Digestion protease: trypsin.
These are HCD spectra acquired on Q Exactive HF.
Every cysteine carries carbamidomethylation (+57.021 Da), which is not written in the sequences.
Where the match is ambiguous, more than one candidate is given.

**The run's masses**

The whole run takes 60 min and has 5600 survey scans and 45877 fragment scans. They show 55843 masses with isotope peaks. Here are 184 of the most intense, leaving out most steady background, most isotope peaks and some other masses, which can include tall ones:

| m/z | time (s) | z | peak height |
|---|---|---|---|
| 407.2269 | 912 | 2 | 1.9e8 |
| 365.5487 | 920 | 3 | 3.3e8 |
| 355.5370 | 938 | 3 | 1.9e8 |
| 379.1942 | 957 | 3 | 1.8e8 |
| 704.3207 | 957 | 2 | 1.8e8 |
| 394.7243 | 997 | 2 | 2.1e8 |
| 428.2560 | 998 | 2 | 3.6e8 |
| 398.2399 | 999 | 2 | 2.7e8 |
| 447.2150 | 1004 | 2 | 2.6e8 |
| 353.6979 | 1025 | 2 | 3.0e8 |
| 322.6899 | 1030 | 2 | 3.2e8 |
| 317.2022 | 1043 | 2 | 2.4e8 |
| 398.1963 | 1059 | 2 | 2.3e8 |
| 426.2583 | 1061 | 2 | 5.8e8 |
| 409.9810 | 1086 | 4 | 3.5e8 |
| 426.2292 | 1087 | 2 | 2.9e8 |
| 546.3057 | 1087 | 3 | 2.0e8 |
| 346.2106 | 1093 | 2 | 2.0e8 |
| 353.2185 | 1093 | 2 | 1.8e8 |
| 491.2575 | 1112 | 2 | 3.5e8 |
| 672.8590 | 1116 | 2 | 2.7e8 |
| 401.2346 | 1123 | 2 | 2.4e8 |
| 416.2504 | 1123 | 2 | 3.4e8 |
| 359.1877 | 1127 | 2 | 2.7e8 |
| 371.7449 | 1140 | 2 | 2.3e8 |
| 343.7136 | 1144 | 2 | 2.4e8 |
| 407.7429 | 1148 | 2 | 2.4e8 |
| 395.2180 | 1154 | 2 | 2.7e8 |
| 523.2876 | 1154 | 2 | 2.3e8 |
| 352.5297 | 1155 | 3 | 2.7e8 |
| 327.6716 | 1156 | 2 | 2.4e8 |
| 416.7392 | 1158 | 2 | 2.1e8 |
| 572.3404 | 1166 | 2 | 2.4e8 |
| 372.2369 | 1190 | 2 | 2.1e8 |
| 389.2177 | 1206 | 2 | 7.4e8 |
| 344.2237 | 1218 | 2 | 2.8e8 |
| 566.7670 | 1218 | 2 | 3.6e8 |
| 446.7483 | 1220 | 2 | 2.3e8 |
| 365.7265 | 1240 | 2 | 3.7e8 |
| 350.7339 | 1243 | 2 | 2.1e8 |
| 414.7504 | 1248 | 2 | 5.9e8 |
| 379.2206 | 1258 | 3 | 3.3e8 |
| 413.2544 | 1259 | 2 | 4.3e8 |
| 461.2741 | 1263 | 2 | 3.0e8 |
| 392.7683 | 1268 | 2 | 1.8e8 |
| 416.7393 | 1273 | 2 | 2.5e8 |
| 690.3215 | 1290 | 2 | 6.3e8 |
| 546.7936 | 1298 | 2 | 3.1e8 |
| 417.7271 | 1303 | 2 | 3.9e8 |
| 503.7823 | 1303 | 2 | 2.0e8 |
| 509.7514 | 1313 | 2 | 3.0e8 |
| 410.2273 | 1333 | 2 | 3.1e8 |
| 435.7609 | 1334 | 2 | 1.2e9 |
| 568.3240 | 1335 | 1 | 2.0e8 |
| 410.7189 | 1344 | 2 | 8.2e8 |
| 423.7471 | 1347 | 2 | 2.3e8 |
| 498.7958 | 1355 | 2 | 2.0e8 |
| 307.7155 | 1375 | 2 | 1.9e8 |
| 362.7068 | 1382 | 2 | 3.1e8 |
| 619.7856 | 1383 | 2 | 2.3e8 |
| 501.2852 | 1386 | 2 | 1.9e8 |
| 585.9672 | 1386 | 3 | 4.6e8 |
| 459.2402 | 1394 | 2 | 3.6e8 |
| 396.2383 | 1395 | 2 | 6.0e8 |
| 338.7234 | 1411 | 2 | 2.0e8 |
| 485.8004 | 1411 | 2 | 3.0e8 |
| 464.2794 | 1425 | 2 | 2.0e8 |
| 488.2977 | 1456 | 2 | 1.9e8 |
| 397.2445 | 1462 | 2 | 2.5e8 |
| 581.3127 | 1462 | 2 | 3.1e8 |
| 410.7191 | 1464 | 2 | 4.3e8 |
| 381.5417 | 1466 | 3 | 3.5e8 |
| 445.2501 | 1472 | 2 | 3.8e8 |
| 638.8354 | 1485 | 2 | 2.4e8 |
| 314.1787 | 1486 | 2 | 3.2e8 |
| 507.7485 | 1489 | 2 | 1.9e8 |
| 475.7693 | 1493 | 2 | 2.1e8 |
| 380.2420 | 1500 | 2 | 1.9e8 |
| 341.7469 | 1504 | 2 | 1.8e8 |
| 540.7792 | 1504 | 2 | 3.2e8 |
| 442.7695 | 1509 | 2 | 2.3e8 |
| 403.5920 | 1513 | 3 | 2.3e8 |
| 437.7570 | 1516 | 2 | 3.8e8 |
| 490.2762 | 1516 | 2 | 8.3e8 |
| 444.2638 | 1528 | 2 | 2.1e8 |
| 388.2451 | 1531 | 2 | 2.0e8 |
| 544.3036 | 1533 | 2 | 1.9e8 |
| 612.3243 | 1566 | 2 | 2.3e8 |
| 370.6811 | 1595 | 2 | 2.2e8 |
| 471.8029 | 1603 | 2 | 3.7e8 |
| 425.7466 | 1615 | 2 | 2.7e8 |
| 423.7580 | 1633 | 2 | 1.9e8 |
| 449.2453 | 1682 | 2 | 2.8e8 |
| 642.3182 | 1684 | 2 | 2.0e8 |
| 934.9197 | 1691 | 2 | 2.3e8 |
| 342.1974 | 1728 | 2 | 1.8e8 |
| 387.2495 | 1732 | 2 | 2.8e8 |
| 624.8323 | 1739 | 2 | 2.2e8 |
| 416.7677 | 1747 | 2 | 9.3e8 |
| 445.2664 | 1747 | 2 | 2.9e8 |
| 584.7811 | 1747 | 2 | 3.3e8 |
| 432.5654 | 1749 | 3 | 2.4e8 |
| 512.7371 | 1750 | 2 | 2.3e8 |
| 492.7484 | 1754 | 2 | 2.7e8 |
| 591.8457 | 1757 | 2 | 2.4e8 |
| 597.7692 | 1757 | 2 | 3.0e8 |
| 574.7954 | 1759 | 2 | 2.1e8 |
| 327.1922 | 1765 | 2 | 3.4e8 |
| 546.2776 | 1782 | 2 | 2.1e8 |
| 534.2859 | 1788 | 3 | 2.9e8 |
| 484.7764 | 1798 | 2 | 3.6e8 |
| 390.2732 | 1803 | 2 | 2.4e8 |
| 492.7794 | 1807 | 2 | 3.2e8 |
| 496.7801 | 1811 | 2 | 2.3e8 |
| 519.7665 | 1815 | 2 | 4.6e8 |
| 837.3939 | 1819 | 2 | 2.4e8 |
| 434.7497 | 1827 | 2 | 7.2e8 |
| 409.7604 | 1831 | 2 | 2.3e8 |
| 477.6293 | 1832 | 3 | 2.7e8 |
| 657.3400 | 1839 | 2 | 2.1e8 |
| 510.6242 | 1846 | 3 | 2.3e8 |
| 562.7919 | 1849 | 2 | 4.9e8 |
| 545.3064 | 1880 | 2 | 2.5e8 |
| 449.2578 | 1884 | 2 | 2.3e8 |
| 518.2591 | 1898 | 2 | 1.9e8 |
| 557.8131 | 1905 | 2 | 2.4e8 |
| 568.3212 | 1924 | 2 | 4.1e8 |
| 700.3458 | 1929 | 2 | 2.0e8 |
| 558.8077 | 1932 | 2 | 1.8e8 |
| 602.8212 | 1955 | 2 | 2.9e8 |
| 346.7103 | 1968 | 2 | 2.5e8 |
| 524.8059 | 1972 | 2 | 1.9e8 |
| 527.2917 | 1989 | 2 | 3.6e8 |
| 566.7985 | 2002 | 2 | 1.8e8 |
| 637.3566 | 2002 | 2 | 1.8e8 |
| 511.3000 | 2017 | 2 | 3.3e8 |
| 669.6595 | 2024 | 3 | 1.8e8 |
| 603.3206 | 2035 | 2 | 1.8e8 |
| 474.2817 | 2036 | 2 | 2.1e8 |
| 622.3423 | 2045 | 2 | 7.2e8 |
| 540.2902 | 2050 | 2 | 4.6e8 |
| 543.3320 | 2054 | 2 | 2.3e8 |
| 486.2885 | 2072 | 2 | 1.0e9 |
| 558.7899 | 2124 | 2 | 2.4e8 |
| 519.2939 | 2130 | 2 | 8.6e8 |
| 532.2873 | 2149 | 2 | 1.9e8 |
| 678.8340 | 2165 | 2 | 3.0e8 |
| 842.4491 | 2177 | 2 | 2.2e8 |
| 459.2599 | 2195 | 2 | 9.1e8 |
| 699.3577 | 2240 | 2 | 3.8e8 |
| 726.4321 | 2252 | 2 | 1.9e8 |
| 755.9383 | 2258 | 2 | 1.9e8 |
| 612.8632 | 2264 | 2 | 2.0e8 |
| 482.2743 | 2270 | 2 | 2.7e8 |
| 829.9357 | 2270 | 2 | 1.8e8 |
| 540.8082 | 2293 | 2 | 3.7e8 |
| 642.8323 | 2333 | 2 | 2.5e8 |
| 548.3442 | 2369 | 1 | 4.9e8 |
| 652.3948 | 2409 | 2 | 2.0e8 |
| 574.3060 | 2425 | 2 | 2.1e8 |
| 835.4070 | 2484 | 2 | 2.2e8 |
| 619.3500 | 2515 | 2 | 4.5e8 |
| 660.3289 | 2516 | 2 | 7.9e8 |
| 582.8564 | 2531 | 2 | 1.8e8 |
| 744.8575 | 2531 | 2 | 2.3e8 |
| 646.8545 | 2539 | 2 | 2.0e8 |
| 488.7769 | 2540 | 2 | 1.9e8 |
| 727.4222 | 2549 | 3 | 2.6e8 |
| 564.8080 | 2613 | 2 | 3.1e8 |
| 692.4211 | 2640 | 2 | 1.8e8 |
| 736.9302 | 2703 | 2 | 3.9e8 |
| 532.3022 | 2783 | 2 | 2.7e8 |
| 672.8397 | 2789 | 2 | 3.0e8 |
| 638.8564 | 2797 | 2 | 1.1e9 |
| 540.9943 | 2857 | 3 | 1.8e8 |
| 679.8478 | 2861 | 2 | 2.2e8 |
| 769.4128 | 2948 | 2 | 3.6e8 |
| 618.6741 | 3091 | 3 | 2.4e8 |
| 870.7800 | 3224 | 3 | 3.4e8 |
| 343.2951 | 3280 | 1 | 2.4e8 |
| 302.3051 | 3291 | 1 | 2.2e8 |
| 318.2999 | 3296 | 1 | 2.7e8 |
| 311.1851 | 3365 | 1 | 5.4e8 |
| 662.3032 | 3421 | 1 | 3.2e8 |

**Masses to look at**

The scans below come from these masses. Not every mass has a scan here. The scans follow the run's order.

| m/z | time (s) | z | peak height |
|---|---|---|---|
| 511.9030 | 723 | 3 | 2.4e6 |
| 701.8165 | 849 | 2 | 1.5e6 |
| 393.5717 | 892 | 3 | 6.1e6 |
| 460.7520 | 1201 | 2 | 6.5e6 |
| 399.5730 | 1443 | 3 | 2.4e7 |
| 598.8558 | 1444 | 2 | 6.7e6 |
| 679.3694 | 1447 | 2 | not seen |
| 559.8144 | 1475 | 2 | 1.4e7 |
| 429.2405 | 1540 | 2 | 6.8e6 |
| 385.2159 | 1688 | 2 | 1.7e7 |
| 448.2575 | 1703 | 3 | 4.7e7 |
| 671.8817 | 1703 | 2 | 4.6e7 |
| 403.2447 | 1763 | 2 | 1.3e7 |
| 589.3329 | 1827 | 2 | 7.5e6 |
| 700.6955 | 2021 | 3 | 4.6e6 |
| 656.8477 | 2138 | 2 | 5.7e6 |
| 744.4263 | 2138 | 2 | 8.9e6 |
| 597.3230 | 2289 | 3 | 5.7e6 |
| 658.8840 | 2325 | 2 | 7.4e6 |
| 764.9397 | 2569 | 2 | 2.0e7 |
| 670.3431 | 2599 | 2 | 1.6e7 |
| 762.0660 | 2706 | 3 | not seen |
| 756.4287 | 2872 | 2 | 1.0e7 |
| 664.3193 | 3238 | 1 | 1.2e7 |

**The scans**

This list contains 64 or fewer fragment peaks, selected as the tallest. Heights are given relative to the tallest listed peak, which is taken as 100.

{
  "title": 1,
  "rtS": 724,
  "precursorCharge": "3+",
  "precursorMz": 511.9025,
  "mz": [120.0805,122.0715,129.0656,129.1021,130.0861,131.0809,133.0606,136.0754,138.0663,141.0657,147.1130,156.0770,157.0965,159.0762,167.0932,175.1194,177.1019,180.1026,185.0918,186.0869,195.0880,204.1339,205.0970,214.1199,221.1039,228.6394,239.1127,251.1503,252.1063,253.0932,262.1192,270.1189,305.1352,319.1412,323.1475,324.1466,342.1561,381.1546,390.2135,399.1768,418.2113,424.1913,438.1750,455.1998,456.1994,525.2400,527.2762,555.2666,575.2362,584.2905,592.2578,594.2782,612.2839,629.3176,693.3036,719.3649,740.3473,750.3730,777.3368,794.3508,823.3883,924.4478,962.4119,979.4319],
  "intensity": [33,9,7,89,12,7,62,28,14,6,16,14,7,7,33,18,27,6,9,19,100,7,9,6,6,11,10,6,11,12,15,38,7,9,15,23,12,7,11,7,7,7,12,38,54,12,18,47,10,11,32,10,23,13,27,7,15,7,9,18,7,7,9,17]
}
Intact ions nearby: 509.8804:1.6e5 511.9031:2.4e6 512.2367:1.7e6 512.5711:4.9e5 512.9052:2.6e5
Peak identities: [(133.0606, "y1"), (270.1189, "y2"), (455.1998, "y4"), (592.2578, "y5"), (693.3036, "y6"), (794.3508, "y7"), (979.4319, "y9"), (195.0880, "b2"), (342.1561, "b3"), (399.1768, "b4"), (456.1994, "b5"), (555.2666, "b6"), (612.2839, "b7"), (740.3473, "b8"), (252.1063, "y2-H2O"), (253.0932, "y2-NH3"), (381.1546, "y3-NH3"), (438.1750, "y4-NH3"), (575.2362, "y5-NH3"), (962.4119, "y9-NH3"), (324.1466, "b3-H2O"), (594.2782, "b7-H2O"), (823.3883, "b9-H2O"), (167.0932, "a2"), (584.2905, "a7"), (129.1021, "GV-CO internal"), (157.0965, "GV internal"), (177.1019, "GF-CO internal"), (186.0869, "GQ internal"), (205.0970, "GF internal"), (214.1199, "GGV internal"), (221.1039, "TH-H2O internal"), (239.1127, "TH internal"), (262.1192, "GFG internal"), (319.1412, "GFGG internal"), (323.1475, "HGQ internal"), (424.1913, "THGQ internal"), (120.0805, "imm F")]
Proposed peptide: HGFGGVGQTTHGQHN
ID confidence: 99%
Could also be: nothing close

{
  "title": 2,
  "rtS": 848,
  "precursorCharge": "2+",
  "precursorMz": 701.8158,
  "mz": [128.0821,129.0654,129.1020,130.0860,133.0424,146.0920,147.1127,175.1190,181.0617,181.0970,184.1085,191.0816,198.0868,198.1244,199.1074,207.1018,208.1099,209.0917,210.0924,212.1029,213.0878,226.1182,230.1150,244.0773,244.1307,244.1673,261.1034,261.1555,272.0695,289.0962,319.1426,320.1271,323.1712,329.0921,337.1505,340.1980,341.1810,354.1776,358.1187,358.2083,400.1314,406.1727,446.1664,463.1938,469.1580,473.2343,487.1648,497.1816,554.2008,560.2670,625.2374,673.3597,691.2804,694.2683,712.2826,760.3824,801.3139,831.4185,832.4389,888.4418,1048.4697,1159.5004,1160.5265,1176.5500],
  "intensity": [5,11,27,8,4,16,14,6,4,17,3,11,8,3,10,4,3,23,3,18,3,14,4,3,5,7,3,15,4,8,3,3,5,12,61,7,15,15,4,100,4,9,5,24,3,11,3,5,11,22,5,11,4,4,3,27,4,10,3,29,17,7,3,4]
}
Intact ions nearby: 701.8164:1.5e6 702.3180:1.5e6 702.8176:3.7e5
Peak identities: [(147.1127, "y1"), (261.1555, "y2"), (358.2083, "y3"), (473.2343, "y4"), (560.2670, "y5"), (760.3824, "y7"), (831.4185, "y8"), (888.4418, "y9"), (1048.4697, "y10"), (129.1020, "y1-H2O"), (130.0860, "y1-NH3"), (244.1307, "y2-NH3"), (340.1980, "y3-H2O"), (341.1810, "y3-NH3"), (1159.5004, "y11-NH3"), (209.0917, "b2-H2O"), (337.1505, "b3-H2O"), (497.1816, "b4-H2O"), (554.2008, "b5-H2O"), (625.2374, "b6-H2O"), (199.1074, "a2"), (129.0654, "GA internal"), (184.1085, "PN-CO internal"), (198.1244, "PQ-CO internal"), (212.1029, "PN internal"), (213.0878, "DP internal"), (226.1182, "PQ internal"), (261.1034, "QC-CO internal"), (289.0962, "QC internal"), (133.0424, "imm C(cam)")]
Proposed peptide: EPQCGASLSDPNK
ID confidence: 99%
Could also be: nothing close

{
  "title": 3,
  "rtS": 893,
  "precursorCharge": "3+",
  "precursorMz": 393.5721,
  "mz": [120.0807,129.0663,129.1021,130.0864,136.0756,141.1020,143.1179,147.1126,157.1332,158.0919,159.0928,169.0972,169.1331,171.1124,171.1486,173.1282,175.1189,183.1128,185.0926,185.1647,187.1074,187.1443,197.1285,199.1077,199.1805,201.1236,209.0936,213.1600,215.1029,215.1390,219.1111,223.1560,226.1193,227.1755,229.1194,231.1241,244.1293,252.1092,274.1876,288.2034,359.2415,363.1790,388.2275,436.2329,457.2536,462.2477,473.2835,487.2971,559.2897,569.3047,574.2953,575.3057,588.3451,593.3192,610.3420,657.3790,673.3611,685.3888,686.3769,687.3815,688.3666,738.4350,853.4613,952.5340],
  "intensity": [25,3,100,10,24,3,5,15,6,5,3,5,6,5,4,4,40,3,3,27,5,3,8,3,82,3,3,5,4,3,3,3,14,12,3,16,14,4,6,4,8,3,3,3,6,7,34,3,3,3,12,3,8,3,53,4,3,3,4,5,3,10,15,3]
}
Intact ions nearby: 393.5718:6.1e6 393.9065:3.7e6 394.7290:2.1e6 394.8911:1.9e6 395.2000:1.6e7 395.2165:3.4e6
Peak identities: [(175.1189, "y1"), (288.2034, "y2"), (359.2415, "y3"), (473.2835, "y4"), (610.3420, "y5"), (738.4350, "y6"), (853.4613, "y7"), (952.5340, "y8"), (227.1755, "b2"), (158.0919, "y1-NH3"), (593.3192, "y5-NH3"), (199.1805, "a2"), (436.2329, "HNAL internal")]
Proposed peptide: LIVDKHNALR
ID confidence: 99%
Could also be: nothing close

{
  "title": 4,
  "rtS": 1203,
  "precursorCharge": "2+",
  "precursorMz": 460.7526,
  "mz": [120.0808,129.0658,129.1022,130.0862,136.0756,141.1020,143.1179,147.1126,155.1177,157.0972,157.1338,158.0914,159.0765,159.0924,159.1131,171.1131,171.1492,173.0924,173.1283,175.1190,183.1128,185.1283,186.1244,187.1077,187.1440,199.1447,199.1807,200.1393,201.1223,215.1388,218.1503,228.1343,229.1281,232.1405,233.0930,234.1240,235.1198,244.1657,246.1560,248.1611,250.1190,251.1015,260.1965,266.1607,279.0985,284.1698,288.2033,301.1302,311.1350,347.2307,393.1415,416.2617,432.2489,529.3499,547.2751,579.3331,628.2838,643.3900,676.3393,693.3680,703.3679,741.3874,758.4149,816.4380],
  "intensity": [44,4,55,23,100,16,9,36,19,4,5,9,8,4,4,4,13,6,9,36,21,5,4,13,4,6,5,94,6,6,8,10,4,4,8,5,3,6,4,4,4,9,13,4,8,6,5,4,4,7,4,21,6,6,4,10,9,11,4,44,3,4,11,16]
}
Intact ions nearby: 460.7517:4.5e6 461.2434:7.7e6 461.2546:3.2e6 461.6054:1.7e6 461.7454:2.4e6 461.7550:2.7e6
Peak identities: [(147.1126, "y1"), (284.1698, "y2"), (693.3680, "y5"), (228.1343, "b2"), (129.1022, "y1-H2O"), (130.0862, "y1-NH3"), (266.1607, "y2-H2O"), (676.3393, "y5-NH3"), (200.1393, "a2"), (301.1302, "YH internal"), (120.0808, "imm F"), (136.0756, "imm Y")]
Proposed peptide: NIFVYHK
ID confidence: 75%
Could also be: nothing close

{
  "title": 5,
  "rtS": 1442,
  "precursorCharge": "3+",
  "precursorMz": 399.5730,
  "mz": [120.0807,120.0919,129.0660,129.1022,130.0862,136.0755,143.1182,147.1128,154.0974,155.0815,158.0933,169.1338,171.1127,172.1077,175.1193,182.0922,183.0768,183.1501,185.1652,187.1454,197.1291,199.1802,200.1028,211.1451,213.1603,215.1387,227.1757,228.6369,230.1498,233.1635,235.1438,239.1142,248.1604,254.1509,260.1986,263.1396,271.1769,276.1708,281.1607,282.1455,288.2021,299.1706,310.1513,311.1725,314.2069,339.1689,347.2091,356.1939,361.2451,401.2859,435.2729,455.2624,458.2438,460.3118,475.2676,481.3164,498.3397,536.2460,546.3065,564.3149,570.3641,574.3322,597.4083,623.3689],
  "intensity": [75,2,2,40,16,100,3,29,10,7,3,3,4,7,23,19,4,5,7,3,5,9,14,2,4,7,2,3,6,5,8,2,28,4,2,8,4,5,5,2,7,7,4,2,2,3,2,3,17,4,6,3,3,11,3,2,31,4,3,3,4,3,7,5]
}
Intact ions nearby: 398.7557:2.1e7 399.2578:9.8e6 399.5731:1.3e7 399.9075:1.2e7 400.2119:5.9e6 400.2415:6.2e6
Peak identities: [(147.1128, "y1"), (248.1604, "y2"), (361.2451, "y3"), (460.3118, "y4"), (623.3689, "y5"), (276.1708, "b2"), (347.2091, "b3"), (475.2676, "b4"), (574.3322, "b5"), (129.1022, "y1-H2O"), (130.0862, "y1-NH3"), (230.1498, "y2-H2O"), (458.2438, "b4-NH3"), (172.1077, "AQ-CO internal"), (185.1652, "VL-CO internal"), (187.1454, "LT-CO internal"), (197.1291, "LT-H2O internal"), (200.1028, "AQ internal"), (213.1603, "VL internal"), (215.1387, "LT internal"), (235.1438, "VY-CO internal"), (263.1396, "VY internal"), (299.1706, "AQV internal"), (314.2069, "VLT internal"), (120.0807, "imm F"), (136.0755, "imm Y")]
Proposed peptide: FKAQVYVLTK
ID confidence: 99%
Could also be: nothing close

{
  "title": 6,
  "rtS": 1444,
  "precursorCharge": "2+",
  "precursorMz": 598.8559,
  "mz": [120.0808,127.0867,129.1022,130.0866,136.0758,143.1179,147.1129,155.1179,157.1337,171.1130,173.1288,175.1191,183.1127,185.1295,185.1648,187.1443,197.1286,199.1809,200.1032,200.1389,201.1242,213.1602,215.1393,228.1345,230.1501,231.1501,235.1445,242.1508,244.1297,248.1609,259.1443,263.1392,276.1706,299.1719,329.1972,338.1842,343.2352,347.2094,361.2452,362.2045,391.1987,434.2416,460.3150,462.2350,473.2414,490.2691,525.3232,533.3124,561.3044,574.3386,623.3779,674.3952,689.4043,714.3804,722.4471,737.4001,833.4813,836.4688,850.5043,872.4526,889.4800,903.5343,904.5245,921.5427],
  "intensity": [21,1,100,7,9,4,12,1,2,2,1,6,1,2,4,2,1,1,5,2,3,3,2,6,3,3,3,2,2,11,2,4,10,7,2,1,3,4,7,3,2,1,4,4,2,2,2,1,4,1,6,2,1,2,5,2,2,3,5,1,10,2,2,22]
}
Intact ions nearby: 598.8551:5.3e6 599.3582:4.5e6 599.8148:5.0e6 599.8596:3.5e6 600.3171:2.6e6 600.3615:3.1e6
The same neutral mass as scan 5, at another charge and at about the same time. Shared peaks include that scan's b2, b3, b5, y1, y2, y3, y4 and y5.
Peak identities: [(147.1129, "y1"), (248.1609, "y2"), (361.2452, "y3"), (460.3150, "y4"), (623.3779, "y5"), (722.4471, "y6"), (850.5043, "y7"), (921.5427, "y8"), (525.3232, "y9^2+"), (276.1706, "b2"), (347.2094, "b3"), (574.3386, "b5"), (737.4001, "b6"), (836.4688, "b7"), (129.1022, "y1-H2O"), (130.0866, "y1-NH3"), (230.1501, "y2-H2O"), (343.2352, "y3-H2O"), (833.4813, "y7-NH3"), (903.5343, "y8-H2O"), (904.5245, "y8-NH3"), (259.1443, "b2-NH3"), (329.1972, "b3-H2O"), (185.1648, "VL-CO internal"), (187.1443, "LT-CO internal"), (197.1286, "LT-H2O internal"), (200.1032, "AQ internal"), (200.1389, "KA internal"), (213.1602, "VL internal"), (215.1393, "LT internal"), (228.1345, "QV internal"), (235.1445, "VY-CO internal"), (263.1392, "VY internal"), (299.1719, "AQV internal"), (391.1987, "QVY internal"), (462.2350, "AQVY internal"), (490.2691, "QVYV internal"), (120.0808, "imm F"), (136.0758, "imm Y")]
Proposed peptide: FKAQVYVLTK
ID confidence: 99%
Could also be: nothing close

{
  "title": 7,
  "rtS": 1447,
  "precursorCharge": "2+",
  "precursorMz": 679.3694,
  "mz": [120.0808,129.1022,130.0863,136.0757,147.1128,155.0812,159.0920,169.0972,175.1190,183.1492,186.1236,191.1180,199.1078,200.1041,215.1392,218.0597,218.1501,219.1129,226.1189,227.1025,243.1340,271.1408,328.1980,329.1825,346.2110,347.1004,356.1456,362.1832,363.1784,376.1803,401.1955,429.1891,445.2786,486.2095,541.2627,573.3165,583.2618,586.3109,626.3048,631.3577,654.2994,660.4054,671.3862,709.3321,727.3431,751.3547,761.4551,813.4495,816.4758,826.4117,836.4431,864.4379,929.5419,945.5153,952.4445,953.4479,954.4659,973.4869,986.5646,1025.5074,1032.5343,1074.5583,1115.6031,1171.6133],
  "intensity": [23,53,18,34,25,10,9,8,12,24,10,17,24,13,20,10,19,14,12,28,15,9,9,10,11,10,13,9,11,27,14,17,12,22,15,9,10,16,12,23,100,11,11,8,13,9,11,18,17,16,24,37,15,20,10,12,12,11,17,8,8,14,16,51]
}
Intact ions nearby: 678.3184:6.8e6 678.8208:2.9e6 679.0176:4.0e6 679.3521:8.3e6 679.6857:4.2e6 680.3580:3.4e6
Peak identities: [(175.1190, "y1"), (660.4054, "y6"), (761.4551, "y7"), (929.5419, "y9"), (986.5646, "y10"), (1115.6031, "y11"), (243.1340, "b2"), (215.1392, "a2")]
Proposed peptide: LEEGPATTAVLTR
ID confidence: 90%
Could also be: nothing close

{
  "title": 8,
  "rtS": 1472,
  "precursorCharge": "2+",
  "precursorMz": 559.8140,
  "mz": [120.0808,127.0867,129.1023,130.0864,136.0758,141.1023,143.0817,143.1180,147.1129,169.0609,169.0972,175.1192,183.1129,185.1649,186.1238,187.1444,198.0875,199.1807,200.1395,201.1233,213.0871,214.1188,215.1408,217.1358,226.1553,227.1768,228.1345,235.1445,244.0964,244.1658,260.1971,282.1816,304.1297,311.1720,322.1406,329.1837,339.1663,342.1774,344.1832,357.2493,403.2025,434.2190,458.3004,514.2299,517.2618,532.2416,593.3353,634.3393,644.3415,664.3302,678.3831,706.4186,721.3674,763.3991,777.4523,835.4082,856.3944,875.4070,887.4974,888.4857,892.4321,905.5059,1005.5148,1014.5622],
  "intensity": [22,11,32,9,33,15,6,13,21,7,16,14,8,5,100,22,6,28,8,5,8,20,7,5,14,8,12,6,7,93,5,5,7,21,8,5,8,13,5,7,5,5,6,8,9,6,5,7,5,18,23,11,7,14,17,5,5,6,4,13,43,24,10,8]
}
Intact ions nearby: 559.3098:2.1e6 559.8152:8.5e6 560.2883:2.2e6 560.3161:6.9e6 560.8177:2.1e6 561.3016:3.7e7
Peak identities: [(147.1129, "y1"), (244.1658, "y2"), (357.2493, "y3"), (458.3004, "y4"), (678.3831, "y6"), (777.4523, "y7"), (905.5059, "y8"), (214.1188, "b2"), (342.1774, "b3"), (129.1023, "y1-H2O"), (130.0864, "y1-NH3"), (226.1553, "y2-H2O"), (887.4974, "y8-H2O"), (888.4857, "y8-NH3"), (186.1238, "a2"), (187.1444, "TL-CO internal"), (200.1395, "VQ-CO internal"), (215.1408, "TL internal"), (228.1345, "VQ internal"), (304.1297, "GYT-H2O internal"), (322.1406, "GYT internal"), (136.0758, "imm Y")]
Proposed peptide: NVQVGYTLPK
ID confidence: 98%
Could also be: nothing close

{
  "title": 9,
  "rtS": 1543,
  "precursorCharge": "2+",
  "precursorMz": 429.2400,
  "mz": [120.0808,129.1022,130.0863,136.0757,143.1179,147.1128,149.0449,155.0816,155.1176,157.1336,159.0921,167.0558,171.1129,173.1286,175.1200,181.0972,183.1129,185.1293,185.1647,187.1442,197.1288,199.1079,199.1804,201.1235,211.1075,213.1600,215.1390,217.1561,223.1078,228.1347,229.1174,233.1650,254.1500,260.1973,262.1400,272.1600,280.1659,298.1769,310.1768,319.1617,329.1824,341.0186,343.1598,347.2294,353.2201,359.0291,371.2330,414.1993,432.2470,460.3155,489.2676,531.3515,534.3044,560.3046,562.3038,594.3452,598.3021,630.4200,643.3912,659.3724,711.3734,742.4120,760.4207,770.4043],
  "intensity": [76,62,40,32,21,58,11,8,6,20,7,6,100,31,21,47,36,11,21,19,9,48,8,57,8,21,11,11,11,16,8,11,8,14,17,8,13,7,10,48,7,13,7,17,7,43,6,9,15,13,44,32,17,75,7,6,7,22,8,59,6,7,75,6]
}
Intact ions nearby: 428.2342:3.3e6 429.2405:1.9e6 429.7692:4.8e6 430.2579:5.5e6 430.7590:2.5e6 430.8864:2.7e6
Peak identities: [(147.1128, "y1"), (262.1400, "y2"), (319.1617, "y3"), (432.2470, "y4"), (489.2676, "y5"), (560.3046, "y6"), (659.3724, "y7"), (760.4207, "y8"), (199.1079, "b2"), (298.1769, "b3"), (711.3734, "b8"), (129.1022, "y1-H2O"), (130.0863, "y1-NH3"), (742.4120, "y8-H2O"), (181.0972, "b2-H2O"), (280.1659, "b3-H2O"), (171.1129, "a2"), (173.1286, "TV-CO internal"), (183.1129, "TV-H2O internal"), (201.1235, "TV internal"), (228.1347, "VAG internal"), (254.1500, "TVA-H2O internal"), (272.1600, "TVA internal"), (329.1824, "TVAG internal"), (343.1598, "GLGD internal")]
Proposed peptide: PTVAGLGDK
ID confidence: 99%
Could also be: nothing close

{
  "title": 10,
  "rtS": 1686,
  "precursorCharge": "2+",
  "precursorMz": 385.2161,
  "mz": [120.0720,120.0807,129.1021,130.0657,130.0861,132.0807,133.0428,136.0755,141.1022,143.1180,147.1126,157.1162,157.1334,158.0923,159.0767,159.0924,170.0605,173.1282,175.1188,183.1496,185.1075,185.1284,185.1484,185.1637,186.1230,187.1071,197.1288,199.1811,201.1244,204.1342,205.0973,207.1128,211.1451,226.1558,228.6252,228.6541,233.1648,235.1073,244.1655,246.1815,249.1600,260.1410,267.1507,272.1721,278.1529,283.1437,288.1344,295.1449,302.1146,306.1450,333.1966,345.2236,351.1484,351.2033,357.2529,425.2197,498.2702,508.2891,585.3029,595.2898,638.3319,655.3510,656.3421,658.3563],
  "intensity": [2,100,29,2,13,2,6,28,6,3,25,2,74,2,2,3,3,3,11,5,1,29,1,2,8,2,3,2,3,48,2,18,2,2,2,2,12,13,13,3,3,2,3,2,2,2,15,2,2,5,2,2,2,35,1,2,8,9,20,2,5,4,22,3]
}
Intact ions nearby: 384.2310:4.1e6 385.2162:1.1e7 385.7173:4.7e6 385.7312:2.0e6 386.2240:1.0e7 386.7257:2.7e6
Peak identities: [(147.1126, "y1"), (204.1342, "y2"), (351.2033, "y3"), (498.2702, "y4"), (585.3029, "y5"), (656.3421, "y6"), (185.1284, "b2"), (129.1021, "y1-H2O"), (130.0861, "y1-NH3"), (186.1230, "y2-H2O"), (187.1071, "y2-NH3"), (638.3319, "y6-H2O"), (157.1334, "a2"), (244.1655, "a3"), (159.0767, "AS internal"), (205.0973, "FG internal"), (207.1128, "SF-CO internal"), (235.1073, "SF internal"), (267.1507, "FF-CO internal"), (288.1344, "ASF-H2O internal"), (295.1449, "FF internal"), (306.1450, "ASF internal"), (120.0807, "imm F")]
Proposed peptide: LASFFGK
ID confidence: 99%
Could also be: nothing close

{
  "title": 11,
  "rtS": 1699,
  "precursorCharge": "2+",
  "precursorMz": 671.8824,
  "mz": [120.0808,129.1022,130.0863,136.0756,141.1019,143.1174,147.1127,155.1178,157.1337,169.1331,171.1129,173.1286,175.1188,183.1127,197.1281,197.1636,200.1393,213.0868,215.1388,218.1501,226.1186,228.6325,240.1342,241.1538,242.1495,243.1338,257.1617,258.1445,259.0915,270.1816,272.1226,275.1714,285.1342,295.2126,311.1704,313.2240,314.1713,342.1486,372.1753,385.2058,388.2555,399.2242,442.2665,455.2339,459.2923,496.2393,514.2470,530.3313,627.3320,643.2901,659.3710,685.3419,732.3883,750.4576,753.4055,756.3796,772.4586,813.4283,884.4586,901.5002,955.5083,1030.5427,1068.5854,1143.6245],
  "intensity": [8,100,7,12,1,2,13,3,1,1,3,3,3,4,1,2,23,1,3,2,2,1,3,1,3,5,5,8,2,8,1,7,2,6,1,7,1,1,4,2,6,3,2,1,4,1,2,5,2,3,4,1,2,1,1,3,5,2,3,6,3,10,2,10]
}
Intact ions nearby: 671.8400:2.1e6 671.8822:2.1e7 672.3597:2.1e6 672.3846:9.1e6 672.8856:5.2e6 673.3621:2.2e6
Peak identities: [(147.1127, "y1"), (275.1714, "y2"), (388.2555, "y3"), (459.2923, "y4"), (530.3313, "y5"), (659.3710, "y6"), (772.4586, "y7"), (901.5002, "y8"), (1030.5427, "y9"), (1143.6245, "y10"), (200.1393, "b2"), (313.2240, "b3"), (442.2665, "b4"), (813.4283, "b7"), (955.5083, "b9"), (1068.5854, "b10"), (129.1022, "y1-H2O"), (130.0863, "y1-NH3"), (257.1617, "y2-H2O"), (258.1445, "y2-NH3"), (183.1127, "b2-NH3"), (295.2126, "b3-H2O"), (272.1226, "EAA internal"), (314.1713, "LEA internal"), (372.1753, "LEE internal"), (385.2058, "LEAA internal")]
Proposed peptide: AKLEELEAALQK
ID confidence: 99%
Could also be: nothing close

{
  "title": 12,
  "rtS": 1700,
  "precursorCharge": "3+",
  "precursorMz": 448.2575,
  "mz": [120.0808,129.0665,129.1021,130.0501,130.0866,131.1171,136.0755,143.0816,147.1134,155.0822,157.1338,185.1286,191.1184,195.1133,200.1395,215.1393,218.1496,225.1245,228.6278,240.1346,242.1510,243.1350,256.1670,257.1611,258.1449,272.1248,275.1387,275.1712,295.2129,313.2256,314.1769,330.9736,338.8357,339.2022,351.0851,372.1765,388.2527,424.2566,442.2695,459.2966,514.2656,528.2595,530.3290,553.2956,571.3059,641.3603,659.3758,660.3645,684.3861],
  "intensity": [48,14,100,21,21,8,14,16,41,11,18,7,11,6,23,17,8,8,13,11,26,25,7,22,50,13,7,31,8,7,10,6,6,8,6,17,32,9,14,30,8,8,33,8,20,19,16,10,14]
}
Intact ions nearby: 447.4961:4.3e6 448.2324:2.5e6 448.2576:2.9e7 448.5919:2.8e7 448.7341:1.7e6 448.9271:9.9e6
Same neutral mass as scan 11, at another charge and at about the same time. Recurring here: that scan's b3, b4, y1, y2, y3, y4, y5 and y6.
Peak identities: [(147.1134, "y1"), (275.1712, "y2"), (388.2527, "y3"), (459.2966, "y4"), (530.3290, "y5"), (659.3758, "y6"), (200.1395, "b2"), (313.2256, "b3"), (442.2695, "b4"), (571.3059, "b5"), (684.3861, "b6"), (129.1021, "y1-H2O"), (130.0866, "y1-NH3"), (257.1611, "y2-H2O"), (258.1449, "y2-NH3"), (641.3603, "y6-H2O"), (295.2129, "b3-H2O"), (424.2566, "b4-H2O"), (553.2956, "b5-H2O"), (143.0816, "AA internal"), (157.1338, "AL-CO internal"), (185.1286, "AL internal"), (215.1393, "LE-CO internal"), (225.1245, "LE-H2O internal"), (242.1510, "LQ internal"), (243.1350, "LE internal"), (256.1670, "AAL internal"), (272.1248, "EAA internal"), (372.1765, "LEE internal")]
Proposed peptide: AKLEELEAALQK
ID confidence: 99%
Could also be: nothing close

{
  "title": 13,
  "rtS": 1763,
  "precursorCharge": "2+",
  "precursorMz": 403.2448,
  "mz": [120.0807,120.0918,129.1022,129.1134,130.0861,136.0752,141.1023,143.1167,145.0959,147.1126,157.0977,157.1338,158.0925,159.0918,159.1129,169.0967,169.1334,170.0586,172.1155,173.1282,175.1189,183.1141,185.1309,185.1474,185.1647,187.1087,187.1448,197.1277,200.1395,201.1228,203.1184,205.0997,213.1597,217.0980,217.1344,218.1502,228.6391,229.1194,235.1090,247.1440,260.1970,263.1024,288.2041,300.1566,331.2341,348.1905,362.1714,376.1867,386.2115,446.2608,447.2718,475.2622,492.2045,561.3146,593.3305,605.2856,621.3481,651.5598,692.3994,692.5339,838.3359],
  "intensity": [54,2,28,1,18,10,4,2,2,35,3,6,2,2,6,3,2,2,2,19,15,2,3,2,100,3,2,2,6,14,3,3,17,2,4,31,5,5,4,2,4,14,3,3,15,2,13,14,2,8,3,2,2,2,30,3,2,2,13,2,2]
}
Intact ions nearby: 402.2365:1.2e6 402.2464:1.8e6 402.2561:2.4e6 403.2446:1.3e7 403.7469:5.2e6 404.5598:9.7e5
Peak identities: [(147.1126, "y1"), (260.1970, "y2"), (331.2341, "y3"), (446.2608, "y4"), (593.3305, "y5"), (213.1597, "b2"), (129.1022, "y1-H2O"), (130.0861, "y1-NH3"), (185.1647, "a2"), (235.1090, "FD-CO internal"), (263.1024, "FD internal"), (300.1566, "DAL internal"), (376.1867, "IFD internal"), (120.0807, "imm F")]
Proposed peptide: VIFDALK
ID confidence: 80%
Could also be: nothing close

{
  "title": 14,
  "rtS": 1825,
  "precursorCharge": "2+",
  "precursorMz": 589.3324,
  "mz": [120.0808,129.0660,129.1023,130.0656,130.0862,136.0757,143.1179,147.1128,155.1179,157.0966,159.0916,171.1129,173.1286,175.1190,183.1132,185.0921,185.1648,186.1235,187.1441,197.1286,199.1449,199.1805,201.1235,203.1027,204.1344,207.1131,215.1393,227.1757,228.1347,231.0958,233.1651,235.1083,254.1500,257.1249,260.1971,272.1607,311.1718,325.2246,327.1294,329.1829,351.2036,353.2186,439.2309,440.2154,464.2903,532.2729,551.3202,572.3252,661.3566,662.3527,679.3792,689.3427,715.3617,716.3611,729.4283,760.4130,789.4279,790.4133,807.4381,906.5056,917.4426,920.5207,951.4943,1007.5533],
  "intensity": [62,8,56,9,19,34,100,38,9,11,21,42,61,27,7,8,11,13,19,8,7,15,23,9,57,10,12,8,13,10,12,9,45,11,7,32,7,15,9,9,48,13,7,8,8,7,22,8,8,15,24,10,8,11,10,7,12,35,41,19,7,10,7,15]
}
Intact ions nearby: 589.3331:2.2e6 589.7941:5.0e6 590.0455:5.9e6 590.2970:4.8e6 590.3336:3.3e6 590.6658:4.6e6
Peak identities: [(147.1128, "y1"), (204.1344, "y2"), (351.2036, "y3"), (464.2903, "y4"), (551.3202, "y5"), (679.3792, "y6"), (807.4381, "y7"), (906.5056, "y8"), (1007.5533, "y9"), (171.1129, "b2"), (272.1607, "b3"), (129.1023, "y1-H2O"), (130.0862, "y1-NH3"), (186.1235, "y2-H2O"), (662.3527, "y6-NH3"), (789.4279, "y7-H2O"), (790.4133, "y7-NH3"), (254.1500, "b3-H2O"), (353.2186, "b4-H2O"), (143.1179, "a2"), (173.1286, "TV-CO internal"), (183.1132, "TV-H2O internal"), (187.1441, "LT-CO internal"), (197.1286, "LT-H2O internal"), (201.1235, "TV internal"), (215.1393, "LT internal"), (228.1347, "VQ internal"), (257.1249, "QQ internal"), (311.1718, "TVQ-H2O internal"), (329.1829, "TVQ internal"), (120.0808, "imm F")]
Proposed peptide: GLTVQQSIFGK
ID confidence: 99%
Could also be: nothing close

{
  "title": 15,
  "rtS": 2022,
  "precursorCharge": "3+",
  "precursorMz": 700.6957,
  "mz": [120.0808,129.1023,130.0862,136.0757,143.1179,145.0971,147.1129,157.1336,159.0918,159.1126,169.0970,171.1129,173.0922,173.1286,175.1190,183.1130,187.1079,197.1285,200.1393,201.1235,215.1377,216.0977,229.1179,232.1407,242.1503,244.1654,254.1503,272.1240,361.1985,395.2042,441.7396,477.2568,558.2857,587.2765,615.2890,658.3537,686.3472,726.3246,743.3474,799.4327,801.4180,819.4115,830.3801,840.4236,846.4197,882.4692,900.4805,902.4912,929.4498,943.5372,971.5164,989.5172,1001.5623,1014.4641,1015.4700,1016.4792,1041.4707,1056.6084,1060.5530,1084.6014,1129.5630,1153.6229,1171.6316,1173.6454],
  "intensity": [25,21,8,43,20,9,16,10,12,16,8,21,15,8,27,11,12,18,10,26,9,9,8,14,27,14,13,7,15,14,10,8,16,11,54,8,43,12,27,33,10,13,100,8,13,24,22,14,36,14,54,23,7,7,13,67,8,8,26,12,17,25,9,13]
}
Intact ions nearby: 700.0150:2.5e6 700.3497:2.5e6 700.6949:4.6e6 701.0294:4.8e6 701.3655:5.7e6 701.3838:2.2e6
Peak identities: [(175.1190, "y1"), (232.1407, "y2"), (395.2042, "y3"), (615.2890, "y5"), (743.3474, "y6"), (830.3801, "y7"), (929.4498, "y8"), (1016.4792, "y9"), (1129.5630, "y10"), (587.2765, "b5"), (686.3472, "b6"), (799.4327, "b7"), (900.4805, "b8"), (971.5164, "b9"), (1084.6014, "b10"), (1171.6316, "b11"), (726.3246, "y6-NH3"), (120.0808, "b2-NH3^2+"), (882.4692, "b8-H2O"), (441.7396, "b8-H2O^2+"), (477.2568, "b9-H2O^2+"), (1153.6229, "b11-H2O"), (658.3537, "a6"), (1056.6084, "a10"), (145.0971, "TA-CO internal"), (159.1126, "SV-CO internal"), (169.0970, "SV-H2O internal"), (173.0922, "TA internal"), (173.1286, "LS-CO internal"), (183.1130, "LS-H2O internal"), (187.1079, "SV internal"), (197.1285, "LT-H2O internal"), (201.1235, "LS internal"), (215.1377, "LT internal"), (216.0977, "SQ internal"), (136.0757, "imm Y")]
Proposed peptide: VRDESVLTALSVSQGYYGR
ID confidence: 99%
Could also be: nothing close

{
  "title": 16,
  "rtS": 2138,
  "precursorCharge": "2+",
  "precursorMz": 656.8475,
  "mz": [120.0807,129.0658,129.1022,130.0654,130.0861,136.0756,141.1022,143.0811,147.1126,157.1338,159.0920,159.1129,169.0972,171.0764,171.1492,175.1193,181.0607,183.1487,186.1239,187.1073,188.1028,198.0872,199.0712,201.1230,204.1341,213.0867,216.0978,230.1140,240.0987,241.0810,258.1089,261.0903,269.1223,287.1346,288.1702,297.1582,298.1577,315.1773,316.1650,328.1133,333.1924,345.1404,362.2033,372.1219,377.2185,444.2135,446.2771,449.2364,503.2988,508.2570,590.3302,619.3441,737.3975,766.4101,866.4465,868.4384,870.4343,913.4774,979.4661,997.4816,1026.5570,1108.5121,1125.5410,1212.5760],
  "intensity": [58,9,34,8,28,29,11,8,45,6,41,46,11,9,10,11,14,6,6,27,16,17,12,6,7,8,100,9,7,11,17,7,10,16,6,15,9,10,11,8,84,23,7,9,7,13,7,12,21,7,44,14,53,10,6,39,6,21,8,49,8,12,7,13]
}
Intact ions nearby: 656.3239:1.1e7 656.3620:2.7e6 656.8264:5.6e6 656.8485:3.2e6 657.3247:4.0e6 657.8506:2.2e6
Peak identities: [(147.1126, "y1"), (204.1341, "y2"), (362.2033, "y4"), (449.2364, "y5"), (619.3441, "y7"), (766.4101, "y8"), (913.4774, "y9"), (1026.5570, "y10"), (216.0978, "b2"), (287.1346, "b3"), (129.1022, "y1-H2O"), (130.0861, "y1-NH3"), (186.1239, "y2-H2O"), (187.1073, "y2-NH3"), (198.0872, "b2-H2O"), (199.0712, "b2-NH3"), (269.1223, "b3-H2O"), (188.1028, "a2"), (120.0807, "imm F")]
Proposed peptide: NTALFFGLSGTGK
ID confidence: 99%
Could also be: nothing close

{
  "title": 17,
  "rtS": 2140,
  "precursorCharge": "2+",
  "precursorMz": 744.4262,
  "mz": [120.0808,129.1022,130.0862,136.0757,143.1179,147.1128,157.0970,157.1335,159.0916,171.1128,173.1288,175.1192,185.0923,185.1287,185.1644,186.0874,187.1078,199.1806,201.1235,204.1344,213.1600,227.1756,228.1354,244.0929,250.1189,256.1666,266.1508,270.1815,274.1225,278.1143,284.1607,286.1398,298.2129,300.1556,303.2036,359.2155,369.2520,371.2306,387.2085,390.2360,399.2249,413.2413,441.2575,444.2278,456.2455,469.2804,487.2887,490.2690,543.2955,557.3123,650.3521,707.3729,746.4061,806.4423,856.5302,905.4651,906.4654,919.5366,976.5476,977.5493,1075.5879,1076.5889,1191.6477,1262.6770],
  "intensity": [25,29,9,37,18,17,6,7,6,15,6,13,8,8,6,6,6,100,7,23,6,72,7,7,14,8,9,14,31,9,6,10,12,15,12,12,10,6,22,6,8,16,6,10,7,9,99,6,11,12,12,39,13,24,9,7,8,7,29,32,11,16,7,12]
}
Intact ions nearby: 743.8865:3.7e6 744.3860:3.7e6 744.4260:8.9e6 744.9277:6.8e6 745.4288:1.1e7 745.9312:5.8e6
Peak identities: [(147.1128, "y1"), (204.1344, "y2"), (303.2036, "y3"), (390.2360, "y4"), (487.2887, "y5"), (650.3521, "y6"), (707.3729, "y7"), (806.4423, "y8"), (976.5476, "y10"), (227.1756, "b2"), (298.2129, "b3"), (413.2413, "b4"), (129.1022, "y1-H2O"), (130.0862, "y1-NH3"), (187.1078, "y2-NH3"), (469.2804, "y5-H2O"), (199.1806, "a2"), (143.1179, "GL-CO internal"), (157.0970, "VG internal"), (157.1335, "LA-CO internal"), (171.1128, "GL internal"), (185.0923, "PS internal"), (185.1287, "LA internal"), (185.1644, "LV-CO internal"), (213.1600, "LV internal"), (266.1508, "PSV-H2O internal"), (270.1815, "VGL internal"), (284.1607, "PSV internal"), (286.1398, "ADV internal"), (300.1556, "LAD internal"), (369.2520, "VGLV internal"), (399.2249, "LADV internal"), (136.0757, "imm Y"), (977.5493, "y10 isotope")]
Proposed peptide: LLADVGLVGYPSVGK
ID confidence: 99%
Could also be: nothing close

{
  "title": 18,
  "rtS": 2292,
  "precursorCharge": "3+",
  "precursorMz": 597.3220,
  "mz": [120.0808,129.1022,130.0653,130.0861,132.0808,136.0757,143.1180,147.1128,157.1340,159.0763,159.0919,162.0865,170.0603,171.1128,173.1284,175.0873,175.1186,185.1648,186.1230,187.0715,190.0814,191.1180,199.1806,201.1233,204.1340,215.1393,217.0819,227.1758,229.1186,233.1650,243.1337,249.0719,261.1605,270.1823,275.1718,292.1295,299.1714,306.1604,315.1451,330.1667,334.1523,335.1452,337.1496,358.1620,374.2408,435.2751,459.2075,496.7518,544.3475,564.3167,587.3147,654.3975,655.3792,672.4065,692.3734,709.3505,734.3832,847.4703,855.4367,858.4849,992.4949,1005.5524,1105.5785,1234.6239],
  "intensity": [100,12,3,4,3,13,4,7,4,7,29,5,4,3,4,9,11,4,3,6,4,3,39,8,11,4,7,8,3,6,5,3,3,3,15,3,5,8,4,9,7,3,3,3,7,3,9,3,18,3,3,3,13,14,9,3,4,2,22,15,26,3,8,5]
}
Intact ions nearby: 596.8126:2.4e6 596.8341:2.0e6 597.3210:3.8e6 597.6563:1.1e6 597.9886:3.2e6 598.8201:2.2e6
Peak identities: [(175.1186, "y1"), (435.2751, "y3"), (564.3167, "y4"), (692.3734, "y5"), (855.4367, "y6"), (992.4949, "y7"), (496.7518, "y7^2+"), (1105.5785, "y8"), (1234.6239, "y9"), (227.1758, "b2"), (199.1806, "a2"), (201.1233, "DL-CO internal"), (215.1393, "IT internal"), (217.0819, "TD internal"), (229.1186, "DL internal"), (233.1650, "FL-CO internal"), (243.1337, "LE internal"), (261.1605, "FL internal"), (292.1295, "YQ internal"), (330.1667, "ITD internal"), (358.1620, "DLE internal"), (459.2075, "TDLE internal"), (120.0808, "imm F"), (136.0757, "imm Y")]
Proposed peptide: IITDLEIHYQEFLR
ID confidence: 99%
Could also be: nothing close
Probably co-isolated: DAFWQGLVAGK/2 at m/z 596.31, with y1 147.1128, b2 187.0715, y2 204.1340, y3 275.1718, y4 374.2408, y6 544.3475, y7 672.4065, y8 858.4849, y9 1005.5524

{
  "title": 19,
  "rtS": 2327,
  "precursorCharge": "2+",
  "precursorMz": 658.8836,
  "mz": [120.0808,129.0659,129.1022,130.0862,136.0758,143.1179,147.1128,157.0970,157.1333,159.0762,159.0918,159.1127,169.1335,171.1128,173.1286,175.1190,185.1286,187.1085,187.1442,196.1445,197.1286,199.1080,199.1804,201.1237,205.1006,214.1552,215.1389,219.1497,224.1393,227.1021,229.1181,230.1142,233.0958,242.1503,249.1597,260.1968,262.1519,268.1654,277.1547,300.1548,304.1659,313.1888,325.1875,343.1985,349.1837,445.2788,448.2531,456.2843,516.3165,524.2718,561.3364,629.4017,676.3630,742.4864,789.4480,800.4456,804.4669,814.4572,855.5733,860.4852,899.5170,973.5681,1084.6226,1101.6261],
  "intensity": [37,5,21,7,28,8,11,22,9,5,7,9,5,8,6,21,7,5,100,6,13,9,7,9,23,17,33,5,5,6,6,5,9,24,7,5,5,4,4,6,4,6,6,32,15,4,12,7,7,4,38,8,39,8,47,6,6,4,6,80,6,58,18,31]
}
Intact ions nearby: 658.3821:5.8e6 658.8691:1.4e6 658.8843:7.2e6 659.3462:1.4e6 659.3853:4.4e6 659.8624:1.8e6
Peak identities: [(147.1128, "y1"), (260.1968, "y2"), (445.2788, "y4"), (516.3165, "y5"), (629.4017, "y6"), (742.4864, "y7"), (855.5733, "y8"), (233.0958, "b2"), (129.1022, "y1-H2O"), (130.0862, "y1-NH3"), (205.1006, "a2")]
Proposed peptide: TMTGALLLAANLK
ID confidence: 90%
Could also be: nothing close
Probably co-isolated: TLQLALDLVSSR/2 at m/z 658.38, with y1 175.1190, b2 215.1389, y2 262.1519, b3 343.1985, y3 349.1837, y4 448.2531, b4 456.2843, y5 561.3364, y6 676.3630, y7 789.4480, y8 860.4852, y9 973.5681, y10 1101.6261

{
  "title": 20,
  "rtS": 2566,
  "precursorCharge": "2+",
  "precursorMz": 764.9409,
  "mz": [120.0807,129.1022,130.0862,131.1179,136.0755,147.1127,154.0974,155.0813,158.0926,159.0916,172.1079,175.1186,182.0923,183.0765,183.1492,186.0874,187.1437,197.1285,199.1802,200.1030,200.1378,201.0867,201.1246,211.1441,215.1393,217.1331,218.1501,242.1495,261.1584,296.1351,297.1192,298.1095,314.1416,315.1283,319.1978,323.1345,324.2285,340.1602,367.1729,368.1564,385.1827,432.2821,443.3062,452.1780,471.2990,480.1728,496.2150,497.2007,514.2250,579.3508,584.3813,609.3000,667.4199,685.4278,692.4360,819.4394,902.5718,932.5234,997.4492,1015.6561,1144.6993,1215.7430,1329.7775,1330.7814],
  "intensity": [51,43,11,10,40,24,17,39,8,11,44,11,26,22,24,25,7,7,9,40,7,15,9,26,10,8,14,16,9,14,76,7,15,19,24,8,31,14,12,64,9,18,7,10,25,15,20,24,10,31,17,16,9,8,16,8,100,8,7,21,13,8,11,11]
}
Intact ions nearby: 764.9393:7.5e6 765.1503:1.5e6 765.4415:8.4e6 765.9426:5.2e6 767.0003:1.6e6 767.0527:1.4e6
Peak identities: [(147.1127, "y1"), (218.1501, "y2"), (319.1978, "y3"), (432.2821, "y4"), (579.3508, "y5"), (692.4360, "y6"), (902.5718, "y8"), (1015.6561, "y9"), (1144.6993, "y10"), (1215.7430, "y11"), (1329.7775, "y12"), (200.1030, "b2"), (385.1827, "b4"), (514.2250, "b5"), (129.1022, "y1-H2O"), (130.0862, "y1-NH3"), (200.1378, "y2-H2O"), (201.1246, "y2-NH3"), (182.0923, "b2-H2O"), (183.0765, "b2-NH3"), (296.1351, "b3-H2O"), (297.1192, "b3-NH3"), (367.1729, "b4-H2O"), (368.1564, "b4-NH3"), (496.2150, "b5-H2O"), (497.2007, "b5-NH3"), (609.3000, "b6-H2O"), (819.4394, "b8-H2O"), (932.5234, "b9-H2O"), (172.1079, "a2"), (158.0926, "AN-CO internal"), (183.1492, "IP-CO internal"), (186.0874, "AN internal"), (187.1437, "LT-CO internal"), (197.1285, "LT-H2O internal"), (201.0867, "AE internal"), (211.1441, "IP internal"), (215.1393, "LT internal"), (261.1584, "IF internal"), (315.1283, "NAE internal"), (324.2285, "IPI internal"), (471.2990, "PIIF internal"), (584.3813, "PIIFL internal"), (685.4278, "PIIFLT internal"), (120.0807, "imm F"), (1330.7814, "y12 isotope")]
Proposed peptide: QANAEIPIIFLTAK
ID confidence: 99%
Could also be: nothing close

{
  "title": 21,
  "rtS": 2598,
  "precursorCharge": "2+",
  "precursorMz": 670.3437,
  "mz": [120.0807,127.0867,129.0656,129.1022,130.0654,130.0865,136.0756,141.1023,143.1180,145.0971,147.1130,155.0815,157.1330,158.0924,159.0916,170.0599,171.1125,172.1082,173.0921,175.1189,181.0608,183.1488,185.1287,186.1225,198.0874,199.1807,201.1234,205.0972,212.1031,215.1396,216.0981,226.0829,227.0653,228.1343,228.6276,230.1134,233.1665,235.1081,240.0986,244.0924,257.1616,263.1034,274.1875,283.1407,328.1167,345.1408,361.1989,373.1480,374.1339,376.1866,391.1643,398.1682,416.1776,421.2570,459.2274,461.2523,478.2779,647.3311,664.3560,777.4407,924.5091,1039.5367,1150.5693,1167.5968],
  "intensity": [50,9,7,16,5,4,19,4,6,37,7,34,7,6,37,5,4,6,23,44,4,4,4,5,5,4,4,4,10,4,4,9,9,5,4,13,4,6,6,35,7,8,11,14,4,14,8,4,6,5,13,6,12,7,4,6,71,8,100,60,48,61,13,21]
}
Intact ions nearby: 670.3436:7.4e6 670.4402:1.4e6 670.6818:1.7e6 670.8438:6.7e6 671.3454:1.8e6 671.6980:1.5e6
Peak identities: [(175.1189, "y1"), (274.1875, "y2"), (421.2570, "y3"), (478.2779, "y4"), (664.3560, "y5"), (777.4407, "y6"), (924.5091, "y7"), (1039.5367, "y8"), (1167.5968, "y9"), (173.0921, "b2"), (416.1776, "b4"), (158.0924, "y1-NH3"), (257.1616, "y2-NH3"), (461.2523, "y4-NH3"), (647.3311, "y5-NH3"), (1150.5693, "y9-NH3"), (155.0815, "b2-H2O"), (283.1407, "b3-H2O"), (398.1682, "b4-H2O"), (145.0971, "a2"), (205.0972, "GF internal"), (212.1031, "TQ-H2O internal"), (216.0981, "QD-CO internal"), (230.1134, "TQ internal"), (235.1081, "DF-CO internal"), (244.0924, "QD internal"), (263.1034, "DF internal"), (345.1408, "TQD internal"), (376.1866, "DFL internal"), (391.1643, "QDF internal"), (120.0807, "imm F"), (159.0916, "imm W")]
Proposed peptide: ATQDFLWGFVR
ID confidence: 99%
Could also be: nothing close

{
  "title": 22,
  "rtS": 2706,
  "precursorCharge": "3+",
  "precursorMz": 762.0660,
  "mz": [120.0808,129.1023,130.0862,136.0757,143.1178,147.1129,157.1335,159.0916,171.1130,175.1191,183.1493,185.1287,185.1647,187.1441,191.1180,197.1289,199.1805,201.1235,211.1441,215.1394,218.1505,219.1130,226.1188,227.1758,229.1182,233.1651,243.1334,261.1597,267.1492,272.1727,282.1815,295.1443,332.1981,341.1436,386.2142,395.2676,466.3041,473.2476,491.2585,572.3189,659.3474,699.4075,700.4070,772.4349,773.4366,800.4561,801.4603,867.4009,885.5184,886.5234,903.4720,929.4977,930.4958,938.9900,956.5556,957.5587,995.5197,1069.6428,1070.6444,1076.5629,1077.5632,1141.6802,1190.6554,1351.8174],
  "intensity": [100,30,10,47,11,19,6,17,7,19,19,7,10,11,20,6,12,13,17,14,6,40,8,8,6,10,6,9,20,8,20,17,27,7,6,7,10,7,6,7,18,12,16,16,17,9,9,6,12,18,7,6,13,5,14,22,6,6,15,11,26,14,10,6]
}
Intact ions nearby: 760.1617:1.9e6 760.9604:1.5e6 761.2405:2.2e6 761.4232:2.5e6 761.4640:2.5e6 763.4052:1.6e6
Peak identities: [(175.1191, "y1"), (903.4720, "y15^2+"), (938.9900, "y16^2+"), (995.5197, "y17^2+"), (295.1443, "b2"), (267.1492, "a2"), (332.1981, "FLA internal"), (120.0808, "imm F"), (136.0757, "imm Y"), (159.0916, "imm W")]
Proposed peptide: FFLAYATLWAGNIRDEQIR
ID confidence: 60%
Could also be: nothing close

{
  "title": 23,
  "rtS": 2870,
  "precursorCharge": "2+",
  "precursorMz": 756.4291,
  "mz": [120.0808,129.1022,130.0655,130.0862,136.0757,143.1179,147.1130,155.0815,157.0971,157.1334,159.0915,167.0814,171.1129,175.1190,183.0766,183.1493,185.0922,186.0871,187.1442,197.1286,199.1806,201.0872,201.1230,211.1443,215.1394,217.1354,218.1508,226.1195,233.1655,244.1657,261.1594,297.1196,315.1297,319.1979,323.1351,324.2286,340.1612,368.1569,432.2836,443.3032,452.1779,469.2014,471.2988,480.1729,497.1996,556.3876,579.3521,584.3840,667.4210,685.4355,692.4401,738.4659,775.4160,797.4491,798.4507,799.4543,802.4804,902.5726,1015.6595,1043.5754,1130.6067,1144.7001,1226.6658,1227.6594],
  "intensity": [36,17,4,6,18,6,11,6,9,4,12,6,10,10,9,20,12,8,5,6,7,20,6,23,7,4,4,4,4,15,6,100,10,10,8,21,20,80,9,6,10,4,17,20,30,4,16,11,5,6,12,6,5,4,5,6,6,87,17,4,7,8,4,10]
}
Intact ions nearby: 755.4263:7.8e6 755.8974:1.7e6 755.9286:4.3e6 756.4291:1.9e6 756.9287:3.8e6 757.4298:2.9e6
Compared with scan 20, the neutral mass is about 17.02 Da lighter. Shared peaks include scan 20's y2, y3, y4, y5, y6, y8, y9 and y10. Shifted by that mass: that scan's b2 to 183.0766, b4 to 368.1569, b5 to 497.1996.
Peak identities: [(147.1130, "y1"), (218.1508, "y2"), (319.1979, "y3"), (432.2836, "y4"), (579.3521, "y5"), (692.4401, "y6"), (902.5726, "y8"), (1015.6595, "y9"), (1144.7001, "y10"), (183.0766, "b2"), (297.1196, "b3"), (368.1569, "b4"), (497.1996, "b5"), (129.1022, "y1-H2O"), (130.0862, "y1-NH3"), (201.1230, "y2-NH3"), (480.1729, "b5-NH3"), (155.0815, "a2"), (340.1612, "a4"), (469.2014, "a5"), (183.1493, "IP-CO internal"), (186.0871, "AN internal"), (187.1442, "LT-CO internal"), (197.1286, "LT-H2O internal"), (201.0872, "AE internal"), (211.1443, "IP internal"), (215.1394, "LT internal"), (233.1655, "IF-CO internal"), (261.1594, "IF internal"), (315.1297, "NAE internal"), (324.2286, "IPI internal"), (471.2988, "PIIF internal"), (584.3840, "PIIFL internal"), (120.0808, "imm F")]
Proposed peptide: [Gln->pyro-Glu]-QANAEIPIIFLTAK
ID confidence: 99%
Could also be: nothing close

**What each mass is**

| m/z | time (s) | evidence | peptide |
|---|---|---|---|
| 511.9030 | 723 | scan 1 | HGFGGVGQTTHGQHN |
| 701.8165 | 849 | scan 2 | EPQCGASLSDPNK |
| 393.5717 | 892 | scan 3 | LIVDKHNALR |
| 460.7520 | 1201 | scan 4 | NIFVYHK (uncertain) |
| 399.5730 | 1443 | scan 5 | FKAQVYVLTK |
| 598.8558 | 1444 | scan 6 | FKAQVYVLTK |
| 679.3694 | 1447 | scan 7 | LEEGPATTAVLTR |
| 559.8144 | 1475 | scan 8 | NVQVGYTLPK |
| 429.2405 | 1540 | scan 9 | PTVAGLGDK |
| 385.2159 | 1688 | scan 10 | LASFFGK |
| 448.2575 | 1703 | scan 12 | AKLEELEAALQK |
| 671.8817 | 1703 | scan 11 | AKLEELEAALQK |
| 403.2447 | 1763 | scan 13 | VIFDALK (uncertain) |
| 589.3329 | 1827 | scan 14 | GLTVQQSIFGK |
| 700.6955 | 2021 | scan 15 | VRDESVLTALSVSQGYYGR |
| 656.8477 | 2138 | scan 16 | NTALFFGLSGTGK |
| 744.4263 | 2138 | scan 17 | LLADVGLVGYPSVGK |
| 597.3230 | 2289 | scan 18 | IITDLEIHYQEFLR |
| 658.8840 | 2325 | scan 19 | TMTGALLLAANLK |
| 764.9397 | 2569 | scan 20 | QANAEIPIIFLTAK |
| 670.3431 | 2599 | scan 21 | ATQDFLWGFVR |
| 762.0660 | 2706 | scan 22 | FFLAYATLWAGNIRDEQIR (uncertain) |
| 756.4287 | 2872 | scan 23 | [Gln->pyro-Glu]-QANAEIPIIFLTAK |
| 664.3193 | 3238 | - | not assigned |